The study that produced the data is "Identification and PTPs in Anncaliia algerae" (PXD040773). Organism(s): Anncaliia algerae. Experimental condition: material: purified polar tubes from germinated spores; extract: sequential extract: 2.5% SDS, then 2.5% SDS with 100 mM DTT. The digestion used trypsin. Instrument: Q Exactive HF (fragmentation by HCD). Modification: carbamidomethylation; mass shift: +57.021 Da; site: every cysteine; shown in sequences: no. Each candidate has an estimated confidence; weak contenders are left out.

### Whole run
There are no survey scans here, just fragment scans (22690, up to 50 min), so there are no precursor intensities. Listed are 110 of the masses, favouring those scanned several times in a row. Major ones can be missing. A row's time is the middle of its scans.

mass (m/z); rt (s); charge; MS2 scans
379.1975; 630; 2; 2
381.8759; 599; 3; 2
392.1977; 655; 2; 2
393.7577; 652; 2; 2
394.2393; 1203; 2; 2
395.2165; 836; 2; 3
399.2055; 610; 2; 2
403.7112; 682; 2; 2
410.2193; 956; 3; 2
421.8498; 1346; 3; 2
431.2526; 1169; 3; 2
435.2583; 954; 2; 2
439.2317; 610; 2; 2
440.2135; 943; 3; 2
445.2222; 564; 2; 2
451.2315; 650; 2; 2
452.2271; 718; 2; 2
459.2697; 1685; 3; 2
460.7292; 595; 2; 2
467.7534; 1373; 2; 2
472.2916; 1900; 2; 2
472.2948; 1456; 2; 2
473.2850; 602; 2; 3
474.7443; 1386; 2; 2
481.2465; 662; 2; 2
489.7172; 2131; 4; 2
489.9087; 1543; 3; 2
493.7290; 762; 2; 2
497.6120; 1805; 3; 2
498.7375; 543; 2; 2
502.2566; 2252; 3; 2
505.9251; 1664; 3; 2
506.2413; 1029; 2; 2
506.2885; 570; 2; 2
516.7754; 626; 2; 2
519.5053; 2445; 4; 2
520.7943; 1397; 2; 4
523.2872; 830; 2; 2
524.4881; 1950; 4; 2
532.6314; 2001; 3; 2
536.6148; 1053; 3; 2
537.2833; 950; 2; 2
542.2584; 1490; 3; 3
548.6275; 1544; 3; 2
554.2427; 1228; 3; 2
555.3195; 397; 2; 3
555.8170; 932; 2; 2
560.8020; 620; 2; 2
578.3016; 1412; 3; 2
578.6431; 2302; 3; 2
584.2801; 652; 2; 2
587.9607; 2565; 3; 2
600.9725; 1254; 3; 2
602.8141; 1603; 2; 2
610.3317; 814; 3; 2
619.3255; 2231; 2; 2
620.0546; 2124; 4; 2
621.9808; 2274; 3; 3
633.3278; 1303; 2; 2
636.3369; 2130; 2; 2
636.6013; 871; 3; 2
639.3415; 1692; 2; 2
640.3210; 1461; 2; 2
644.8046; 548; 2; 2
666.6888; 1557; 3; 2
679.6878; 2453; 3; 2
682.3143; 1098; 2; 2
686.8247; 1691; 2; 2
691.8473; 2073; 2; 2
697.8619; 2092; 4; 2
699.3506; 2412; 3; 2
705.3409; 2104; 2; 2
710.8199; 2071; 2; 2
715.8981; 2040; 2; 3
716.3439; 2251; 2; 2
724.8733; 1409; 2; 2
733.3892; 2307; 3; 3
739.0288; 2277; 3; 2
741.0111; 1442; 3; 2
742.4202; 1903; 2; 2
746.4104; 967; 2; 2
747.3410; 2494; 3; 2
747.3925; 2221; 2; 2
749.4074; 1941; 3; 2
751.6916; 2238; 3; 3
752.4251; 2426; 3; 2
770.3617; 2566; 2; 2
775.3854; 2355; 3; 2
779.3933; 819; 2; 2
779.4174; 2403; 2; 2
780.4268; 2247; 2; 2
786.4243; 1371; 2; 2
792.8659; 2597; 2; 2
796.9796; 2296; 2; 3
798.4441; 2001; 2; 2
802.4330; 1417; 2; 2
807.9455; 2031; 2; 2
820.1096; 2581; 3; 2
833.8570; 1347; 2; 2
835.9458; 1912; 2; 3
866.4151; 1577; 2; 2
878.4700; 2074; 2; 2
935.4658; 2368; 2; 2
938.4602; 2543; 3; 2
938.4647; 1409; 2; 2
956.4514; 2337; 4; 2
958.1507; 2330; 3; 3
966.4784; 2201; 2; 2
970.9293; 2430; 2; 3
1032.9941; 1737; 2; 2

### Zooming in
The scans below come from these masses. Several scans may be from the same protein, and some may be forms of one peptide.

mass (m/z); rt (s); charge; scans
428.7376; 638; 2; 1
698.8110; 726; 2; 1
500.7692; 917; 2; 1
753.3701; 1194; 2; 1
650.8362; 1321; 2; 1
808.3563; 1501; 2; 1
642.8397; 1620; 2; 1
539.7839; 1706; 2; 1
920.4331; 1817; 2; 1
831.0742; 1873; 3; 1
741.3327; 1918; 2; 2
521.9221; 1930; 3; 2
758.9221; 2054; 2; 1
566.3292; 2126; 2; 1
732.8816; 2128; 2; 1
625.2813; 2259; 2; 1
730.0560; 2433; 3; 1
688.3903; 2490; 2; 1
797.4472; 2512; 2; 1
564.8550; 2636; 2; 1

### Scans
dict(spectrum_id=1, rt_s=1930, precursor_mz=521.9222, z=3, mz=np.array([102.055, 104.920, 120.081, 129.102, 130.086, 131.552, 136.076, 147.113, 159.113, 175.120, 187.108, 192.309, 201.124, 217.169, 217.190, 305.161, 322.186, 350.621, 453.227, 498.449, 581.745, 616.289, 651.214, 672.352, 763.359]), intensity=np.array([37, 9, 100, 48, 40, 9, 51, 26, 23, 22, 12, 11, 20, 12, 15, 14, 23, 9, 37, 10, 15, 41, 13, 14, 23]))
Possible identities:
  SVKEDLEFYMFR: 0.99
Source protein: Small ribosomal subunit protein uS2 (H312_01630, A0A059F1D3)
Peaks accounted for: 102.055: imm E; 120.081: imm F; 136.076: imm Y; 159.113: a2; 175.120: y1; 187.108: b2; 305.161: y2-NH3; 322.186: y2; 453.227: y3; 616.289: y4; 672.352: b6; 763.359: y5

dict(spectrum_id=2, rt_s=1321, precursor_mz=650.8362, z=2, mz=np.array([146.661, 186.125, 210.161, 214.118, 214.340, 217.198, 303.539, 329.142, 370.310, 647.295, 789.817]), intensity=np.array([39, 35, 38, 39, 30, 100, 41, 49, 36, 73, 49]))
Possible identities:
  NVDIVIPM[Oxidation]NNR: 0.90
Source protein: Small ribosomal subunit protein uS2 (H312_01630, A0A059F1D3)
Peaks accounted for: 186.125: a2; 214.118: b2; 329.142: b3; 647.295: y5

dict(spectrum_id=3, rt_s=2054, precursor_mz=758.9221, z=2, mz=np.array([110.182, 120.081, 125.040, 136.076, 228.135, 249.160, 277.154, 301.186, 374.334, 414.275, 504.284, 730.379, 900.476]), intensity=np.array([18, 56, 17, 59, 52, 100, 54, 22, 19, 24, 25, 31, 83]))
Possible identities:
  YIINIGIGGSDLGPK: 0.90
Source protein: Glucose-6-phosphate isomerase (H312_01337, A0A059F2N0)
Peaks accounted for: 136.076: imm Y; 228.135: int IN; 249.160: a2; 277.154: b2; 301.186: y3; 414.275: y4; 504.284: b4; 730.379: y8; 900.476: y10

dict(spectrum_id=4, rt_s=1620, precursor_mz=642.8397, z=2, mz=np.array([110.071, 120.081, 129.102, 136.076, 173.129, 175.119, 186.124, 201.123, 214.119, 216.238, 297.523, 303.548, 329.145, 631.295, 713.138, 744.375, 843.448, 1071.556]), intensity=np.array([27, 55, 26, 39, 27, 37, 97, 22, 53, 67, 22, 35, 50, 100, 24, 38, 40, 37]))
Relative to scan 2, this peptide measures about 15.99 Da lighter. Shared peaks include that scan's b2 and b3. Moved by the same mass: scan 2's y5 to 631.295.
Possible identities:
  NVDIVIPMNNR: 0.99
Source protein: Small ribosomal subunit protein uS2 (H312_01630, A0A059F1D3)
Peaks accounted for: 175.119: y1; 186.124: a2; 214.119: b2; 329.145: b3; 631.295: y5; 744.375: y6; 843.448: y7; 1071.556: y9

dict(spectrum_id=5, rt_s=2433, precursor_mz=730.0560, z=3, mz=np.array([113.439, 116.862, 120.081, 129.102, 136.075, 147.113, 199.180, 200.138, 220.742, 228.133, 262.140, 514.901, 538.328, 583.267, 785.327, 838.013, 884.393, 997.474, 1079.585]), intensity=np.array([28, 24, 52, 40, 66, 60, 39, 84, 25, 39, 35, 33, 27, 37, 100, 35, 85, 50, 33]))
Possible identities:
  NIQGVNEPLLIIVSDSYADK: 0.90
Source protein: Small ribosomal subunit protein uS2 (H312_01630, A0A059F1D3)
Peaks accounted for: 129.102: y1-H2O; 136.075: imm Y; 147.113: y1; 200.138: a2; 228.133: b2; 262.140: y2; 583.267: y5; 785.327: y7; 884.393: y8; 997.474: y9

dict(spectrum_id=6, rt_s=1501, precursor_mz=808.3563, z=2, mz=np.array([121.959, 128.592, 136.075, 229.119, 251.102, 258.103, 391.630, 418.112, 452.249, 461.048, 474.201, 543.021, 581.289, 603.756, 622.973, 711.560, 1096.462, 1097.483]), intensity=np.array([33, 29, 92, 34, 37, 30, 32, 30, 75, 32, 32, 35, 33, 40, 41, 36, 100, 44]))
Possible identities:
  IDYQPTSDDQFMR: 0.90
Source protein: glutamine--tRNA ligase (H312_02431, A0A059EYP9)
Peaks accounted for: 136.075: imm Y; 229.119: b2; 581.289: y4; 603.756: y10-H2O^2; 1096.462: y9

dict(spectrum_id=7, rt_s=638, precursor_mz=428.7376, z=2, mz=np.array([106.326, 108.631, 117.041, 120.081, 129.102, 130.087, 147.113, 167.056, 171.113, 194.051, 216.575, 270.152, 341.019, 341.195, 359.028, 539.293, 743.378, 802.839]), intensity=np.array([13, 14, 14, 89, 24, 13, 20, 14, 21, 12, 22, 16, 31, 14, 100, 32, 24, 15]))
Possible identities:
  IGFPTHGK: 0.99
Source protein: fructose-bisphosphate aldolase (H312_01178, A0A059F2B3)
Peaks accounted for: 120.081: imm F; 129.102: y1-H2O; 130.087: y1-NH3; 147.113: y1; 171.113: b2; 270.152: y5^2; 341.195: y3; 539.293: y5; 743.378: y7

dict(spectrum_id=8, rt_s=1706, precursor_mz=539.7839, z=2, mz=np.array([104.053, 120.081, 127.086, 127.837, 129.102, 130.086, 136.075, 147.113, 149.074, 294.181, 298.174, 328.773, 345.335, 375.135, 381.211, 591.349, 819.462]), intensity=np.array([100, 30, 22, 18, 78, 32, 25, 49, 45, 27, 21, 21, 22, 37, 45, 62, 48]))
Possible identities:
  MQDLPLSFK: 0.99
Source protein: Uncharacterized protein (H312_02190, A0A059EZY1)
Peaks accounted for: 104.053: imm M; 120.081: imm F; 129.102: y1-H2O; 130.086: y1-NH3; 147.113: y1; 294.181: y2; 298.174: int PLS; 375.135: b3; 381.211: y3; 591.349: y5; 819.462: y7

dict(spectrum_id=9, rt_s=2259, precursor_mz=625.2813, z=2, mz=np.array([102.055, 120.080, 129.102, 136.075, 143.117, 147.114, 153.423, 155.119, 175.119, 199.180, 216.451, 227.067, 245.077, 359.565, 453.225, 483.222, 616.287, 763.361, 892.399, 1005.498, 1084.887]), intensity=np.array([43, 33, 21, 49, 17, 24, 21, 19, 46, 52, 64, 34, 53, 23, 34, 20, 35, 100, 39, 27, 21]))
Relative to scan 1, the neutral mass is about 314.20 Da lighter. Recurring here: that scan's y1, y3, y4 and y5.
Possible identities:
  EDLEFYMFR: 0.99
Source protein: Small ribosomal subunit protein uS2 (H312_01630, A0A059F1D3)
Peaks accounted for: 102.055: a1; 120.080: imm F; 136.075: imm Y; 175.119: y1; 227.067: b2-H2O; 245.077: b2; 453.225: y3; 616.287: y4; 763.361: y5; 892.399: y6; 1005.498: y7

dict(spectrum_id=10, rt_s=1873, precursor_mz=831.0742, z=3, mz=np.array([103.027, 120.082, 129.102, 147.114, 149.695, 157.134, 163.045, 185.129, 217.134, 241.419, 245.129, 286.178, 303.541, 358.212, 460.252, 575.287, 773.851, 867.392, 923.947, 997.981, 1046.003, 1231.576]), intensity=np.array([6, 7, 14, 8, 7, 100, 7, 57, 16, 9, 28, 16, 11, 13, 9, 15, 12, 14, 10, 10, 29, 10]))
Possible identities:
  ALTDPFLSTWQGKEENVDNAQK: 0.90
Source protein: fructose-bisphosphate aldolase (H312_01178, A0A059F2B3)
Peaks accounted for: 120.082: imm F; 129.102: y1-H2O; 147.114: y1; 157.134: a2; 185.129: b2; 217.134: int PF-CO; 245.129: int PF; 286.178: b3; 358.212: int PFL; 460.252: y4; 575.287: y5; 867.392: y15^2; 923.947: y16^2; 1046.003: y18^2; 1231.576: y11

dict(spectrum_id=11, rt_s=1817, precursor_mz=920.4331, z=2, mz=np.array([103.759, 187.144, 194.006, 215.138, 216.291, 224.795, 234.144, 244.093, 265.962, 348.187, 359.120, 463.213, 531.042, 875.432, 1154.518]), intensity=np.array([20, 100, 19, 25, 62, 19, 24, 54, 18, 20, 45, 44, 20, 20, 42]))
Possible identities:
  TINEDIFDQSTLDNSK: 0.90
Source protein: Glucose-6-phosphate isomerase (H312_01337, A0A059F2N0)
Peaks accounted for: 187.144: a2; 215.138: b2; 234.144: y2; 244.093: int NE; 348.187: y3; 359.120: int NED; 463.213: y4

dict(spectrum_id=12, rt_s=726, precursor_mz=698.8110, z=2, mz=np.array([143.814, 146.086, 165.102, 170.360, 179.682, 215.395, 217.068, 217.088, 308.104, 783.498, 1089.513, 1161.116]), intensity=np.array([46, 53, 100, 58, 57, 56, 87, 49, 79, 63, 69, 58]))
Possible identities:
  FCEETGATPATGR: 0.60
Source protein: Small ribosomal subunit protein uS2 (H312_01630, A0A059F1D3), if the peptide is right
Peaks accounted for: 308.104: b2; 1089.513: y11

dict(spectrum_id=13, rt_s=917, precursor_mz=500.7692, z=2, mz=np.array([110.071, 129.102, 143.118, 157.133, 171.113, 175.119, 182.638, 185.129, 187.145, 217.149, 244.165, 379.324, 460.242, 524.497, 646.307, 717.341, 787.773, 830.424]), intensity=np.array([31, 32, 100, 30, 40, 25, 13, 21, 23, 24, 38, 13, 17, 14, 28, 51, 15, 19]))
Possible identities:
  GILAADESPK: 0.99
Source protein: fructose-bisphosphate aldolase (H312_01178, A0A059F2B3)
Peaks accounted for: 129.102: y1-H2O; 143.118: a2; 157.133: int LA-CO; 171.113: b2; 185.129: int LA; 244.165: y2; 460.242: y4; 646.307: y6; 717.341: y7; 830.424: y8

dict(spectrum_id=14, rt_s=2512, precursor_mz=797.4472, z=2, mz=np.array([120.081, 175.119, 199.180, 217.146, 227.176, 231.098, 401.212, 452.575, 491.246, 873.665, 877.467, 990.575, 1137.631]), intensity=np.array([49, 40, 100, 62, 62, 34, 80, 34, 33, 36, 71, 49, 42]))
Possible identities:
  ILTEFIYTLVPER: 0.99
Source protein: Glucose-6-phosphate isomerase (H312_01337, A0A059F2N0)
Peaks accounted for: 120.081: imm F; 175.119: y1; 199.180: a2; 227.176: b2; 231.098: int TE; 401.212: y3; 877.467: y7; 990.575: y8; 1137.631: y9

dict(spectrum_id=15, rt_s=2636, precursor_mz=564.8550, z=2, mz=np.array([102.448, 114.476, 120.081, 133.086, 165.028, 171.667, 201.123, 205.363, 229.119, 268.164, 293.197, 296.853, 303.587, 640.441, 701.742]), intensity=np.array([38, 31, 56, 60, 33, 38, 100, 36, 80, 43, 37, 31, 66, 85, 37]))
Possible identities:
  DLFLPGLLIK: 0.60
Source protein: fructose-bisphosphate aldolase (H312_01178, A0A059F2B3), if the peptide is right
Peaks accounted for: 120.081: imm F; 201.123: a2; 229.119: b2; 268.164: int LPG; 640.441: y6

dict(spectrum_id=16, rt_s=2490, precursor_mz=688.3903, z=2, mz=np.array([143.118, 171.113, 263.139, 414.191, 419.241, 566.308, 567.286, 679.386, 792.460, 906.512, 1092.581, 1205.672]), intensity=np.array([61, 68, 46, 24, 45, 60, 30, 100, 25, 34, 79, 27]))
Possible identities:
  GLLGENILFRPF: 0.99
Source protein: 40S ribosomal protein S27 (H312_03228, A0A059EXA9)
Peaks accounted for: 143.118: a2; 171.113: b2; 263.139: y2; 419.241: y3; 566.308: y4; 679.386: y5; 792.460: b8-H2O; 906.512: y7; 1092.581: y9; 1205.672: y10

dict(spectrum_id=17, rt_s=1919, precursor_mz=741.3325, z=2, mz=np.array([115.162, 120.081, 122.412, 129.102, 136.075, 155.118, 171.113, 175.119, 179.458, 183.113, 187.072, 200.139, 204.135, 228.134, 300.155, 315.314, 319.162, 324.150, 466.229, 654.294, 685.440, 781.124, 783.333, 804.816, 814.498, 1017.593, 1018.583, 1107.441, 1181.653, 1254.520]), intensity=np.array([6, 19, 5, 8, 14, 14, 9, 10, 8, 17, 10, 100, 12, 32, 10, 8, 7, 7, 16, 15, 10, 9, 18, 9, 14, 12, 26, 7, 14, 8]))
Possible identities:
  NIEENVEGMFDGK: 0.99
Source protein: Glucose-6-phosphate isomerase (H312_01337, A0A059F2N0)
Peaks accounted for: 120.081: imm F; 129.102: y1-H2O; 187.072: int EG; 200.139: a2; 204.135: y2; 228.134: b2; 319.162: y3; 466.229: y4; 654.294: y6; 783.333: y7; 1254.520: y11

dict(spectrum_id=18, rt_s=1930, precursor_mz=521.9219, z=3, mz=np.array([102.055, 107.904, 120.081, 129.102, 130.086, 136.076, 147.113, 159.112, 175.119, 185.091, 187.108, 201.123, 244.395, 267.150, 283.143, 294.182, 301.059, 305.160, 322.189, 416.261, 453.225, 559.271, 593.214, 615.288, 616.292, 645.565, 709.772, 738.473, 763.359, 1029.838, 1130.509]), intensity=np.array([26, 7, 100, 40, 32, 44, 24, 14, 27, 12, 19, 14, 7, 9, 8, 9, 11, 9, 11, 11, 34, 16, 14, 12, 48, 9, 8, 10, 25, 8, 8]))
The same precursor as scan 1 and at about the same time. Recurring here: scan 1's b2, y1, y2, y3, y4 and y5.
Possible identities:
  SVKEDLEFYMFR: 0.99
Source protein: Small ribosomal subunit protein uS2 (H312_01630, A0A059F1D3)
Peaks accounted for: 102.055: imm E; 120.081: imm F; 136.076: imm Y; 159.112: a2; 175.119: y1; 187.108: b2; 305.160: y2-NH3; 322.189: y2; 453.225: y3; 559.271: b5; 616.292: y4; 763.359: y5

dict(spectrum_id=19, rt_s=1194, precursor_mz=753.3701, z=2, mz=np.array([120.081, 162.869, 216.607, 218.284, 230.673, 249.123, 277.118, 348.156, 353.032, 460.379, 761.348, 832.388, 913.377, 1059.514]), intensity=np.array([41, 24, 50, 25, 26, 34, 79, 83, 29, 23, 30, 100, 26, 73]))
Possible identities:
  FEAVNIANTQENR: 0.90
Source protein: fructose-bisphosphate aldolase (H312_01178, A0A059F2B3)
Peaks accounted for: 120.081: imm F; 249.123: a2; 277.118: b2; 348.156: b3; 761.348: y6; 832.388: y7; 1059.514: y9

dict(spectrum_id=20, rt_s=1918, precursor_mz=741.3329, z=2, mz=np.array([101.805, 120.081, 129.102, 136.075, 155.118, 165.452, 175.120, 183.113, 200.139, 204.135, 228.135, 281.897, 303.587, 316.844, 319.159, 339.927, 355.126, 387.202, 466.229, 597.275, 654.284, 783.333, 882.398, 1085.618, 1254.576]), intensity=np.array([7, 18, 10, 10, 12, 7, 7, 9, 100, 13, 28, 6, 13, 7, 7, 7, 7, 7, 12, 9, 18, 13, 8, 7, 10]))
The same precursor as scan 17 and at about the same time. The peaks in common include scan 17's b2, y2, y3, y4, y6 and y7.
Possible identities:
  NIEENVEGMFDGK: 0.99
Source protein: Glucose-6-phosphate isomerase (H312_01337, A0A059F2N0)
Peaks accounted for: 120.081: imm F; 129.102: y1-H2O; 200.139: a2; 204.135: y2; 228.135: b2; 319.159: y3; 466.229: y4; 597.275: y5; 654.284: y6; 783.333: y7; 882.398: y8

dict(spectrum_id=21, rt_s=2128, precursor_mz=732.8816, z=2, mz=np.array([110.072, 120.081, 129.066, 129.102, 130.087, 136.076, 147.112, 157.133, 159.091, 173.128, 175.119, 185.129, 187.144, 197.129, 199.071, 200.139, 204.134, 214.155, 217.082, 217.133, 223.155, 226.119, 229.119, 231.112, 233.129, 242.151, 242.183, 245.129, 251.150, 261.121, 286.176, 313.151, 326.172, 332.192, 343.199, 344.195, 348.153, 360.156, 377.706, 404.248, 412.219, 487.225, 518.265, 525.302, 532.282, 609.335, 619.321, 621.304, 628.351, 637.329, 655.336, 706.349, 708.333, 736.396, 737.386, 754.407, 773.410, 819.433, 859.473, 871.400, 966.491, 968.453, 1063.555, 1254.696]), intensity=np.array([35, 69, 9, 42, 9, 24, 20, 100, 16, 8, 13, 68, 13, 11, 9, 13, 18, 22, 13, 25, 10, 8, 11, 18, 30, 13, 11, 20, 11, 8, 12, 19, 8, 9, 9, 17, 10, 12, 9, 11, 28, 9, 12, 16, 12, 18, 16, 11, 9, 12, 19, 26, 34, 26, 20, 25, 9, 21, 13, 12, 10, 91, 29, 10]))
Possible identities:
  ALTDPFLSTWQGK isolated at M+1: 0.99
Source protein: fructose-bisphosphate aldolase (H312_01178, A0A059F2B3)
Peaks accounted for: 120.081: imm F; 129.102: y1-H2O; 130.087: y1-NH3; 147.112: y1; 157.133: a2; 159.091: imm W; 185.129: b2; 204.134: y2; 286.176: b3; 332.192: y3; 360.156: int DPF; 518.265: y4; 532.282: y9^2; 619.321: y5; 706.349: y6; 819.433: y7; 1063.555: y9

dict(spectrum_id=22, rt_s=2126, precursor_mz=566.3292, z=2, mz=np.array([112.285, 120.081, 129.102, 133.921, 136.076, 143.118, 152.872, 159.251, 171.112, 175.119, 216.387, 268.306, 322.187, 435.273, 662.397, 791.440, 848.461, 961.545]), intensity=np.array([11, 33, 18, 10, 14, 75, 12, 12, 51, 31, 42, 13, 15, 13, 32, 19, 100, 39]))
Against scan 16, this peptide measures about 244.12 Da lighter. Shared peaks include that scan's b2. Moved by the same mass: that scan's y3 to 175.119 (y1 here), y4 to 322.187 (y2 here), y5 to 435.273 (y3 here), y7 to 662.397 (y5 here), y9 to 848.461 (y7 here).
Possible identities:
  GLLGENILFR: 0.99
Source protein: 40S ribosomal protein S27 (H312_03228, A0A059EXA9)
Peaks accounted for: 120.081: imm F; 143.118: a2; 171.112: b2; 175.119: y1; 322.187: y2; 435.273: y3; 662.397: y5; 791.440: y6; 848.461: y7; 961.545: y8

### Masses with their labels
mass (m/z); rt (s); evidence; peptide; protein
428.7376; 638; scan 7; IGFPTHGK; fructose-bisphosphate aldolase (A0A059F2B3)
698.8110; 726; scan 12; FCEETGATPATGR (uncertain); Small ribosomal subunit protein uS2 (A0A059F1D3), if the peptide is right
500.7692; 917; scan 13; GILAADESPK; fructose-bisphosphate aldolase (A0A059F2B3)
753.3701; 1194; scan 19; FEAVNIANTQENR; fructose-bisphosphate aldolase (A0A059F2B3)
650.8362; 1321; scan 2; NVDIVIPM[Oxidation]NNR; Small ribosomal subunit protein uS2 (A0A059F1D3)
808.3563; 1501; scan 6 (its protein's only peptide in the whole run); IDYQPTSDDQFMR; glutamine--tRNA ligase (A0A059EYP9) (rests on one peptide)
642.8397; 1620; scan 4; NVDIVIPMNNR; Small ribosomal subunit protein uS2 (A0A059F1D3)
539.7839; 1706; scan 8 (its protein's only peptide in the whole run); MQDLPLSFK; Uncharacterized protein (A0A059EZY1) (rests on one peptide)
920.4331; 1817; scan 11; TINEDIFDQSTLDNSK; Glucose-6-phosphate isomerase (A0A059F2N0)
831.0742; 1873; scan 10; ALTDPFLSTWQGKEENVDNAQK; fructose-bisphosphate aldolase (A0A059F2B3)
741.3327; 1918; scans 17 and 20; NIEENVEGMFDGK; Glucose-6-phosphate isomerase (A0A059F2N0)
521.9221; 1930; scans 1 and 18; SVKEDLEFYMFR; Small ribosomal subunit protein uS2 (A0A059F1D3)
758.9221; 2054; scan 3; YIINIGIGGSDLGPK; Glucose-6-phosphate isomerase (A0A059F2N0)
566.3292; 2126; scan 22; GLLGENILFR; 40S ribosomal protein S27 (A0A059EXA9)
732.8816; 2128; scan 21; ALTDPFLSTWQGK isolated at M+1; fructose-bisphosphate aldolase (A0A059F2B3)
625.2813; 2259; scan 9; EDLEFYMFR; Small ribosomal subunit protein uS2 (A0A059F1D3)
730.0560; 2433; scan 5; NIQGVNEPLLIIVSDSYADK; Small ribosomal subunit protein uS2 (A0A059F1D3)
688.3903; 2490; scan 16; GLLGENILFRPF; 40S ribosomal protein S27 (A0A059EXA9)
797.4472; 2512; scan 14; ILTEFIYTLVPER; Glucose-6-phosphate isomerase (A0A059F2N0)
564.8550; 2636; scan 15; DLFLPGLLIK (uncertain); fructose-bisphosphate aldolase (A0A059F2B3), if the peptide is right

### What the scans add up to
- Scans 1, 2, 4, 5, 9 and 18: 4 peptides of Small ribosomal subunit protein uS2 (H312_01630, A0A059F1D3). These scans cover residues 111-130, 155-165 and 193-204 of its 244 residues. Scan 12 may belong here too.
- Scans 3, 11, 14, 17 and 20: 4 peptides of Glucose-6-phosphate isomerase (H312_01337, A0A059F2N0). These scans cover residues 23-38, 86-98, 240-254 and 488-500 of its 629 residues.
- Scans 7, 10, 13, 19 and 21: 5 peptides of fructose-bisphosphate aldolase (H312_01178, A0A059F2B3). These scans cover residues 25-34, 40-52, 224-231 and 298-319 of its 339 residues. Scan 15 may belong here too.
- Scans 16 and 22: 2 peptides of 40S ribosomal protein S27 (H312_03228, A0A059EXA9). These scans cover residues 70-81 of its 86 residues.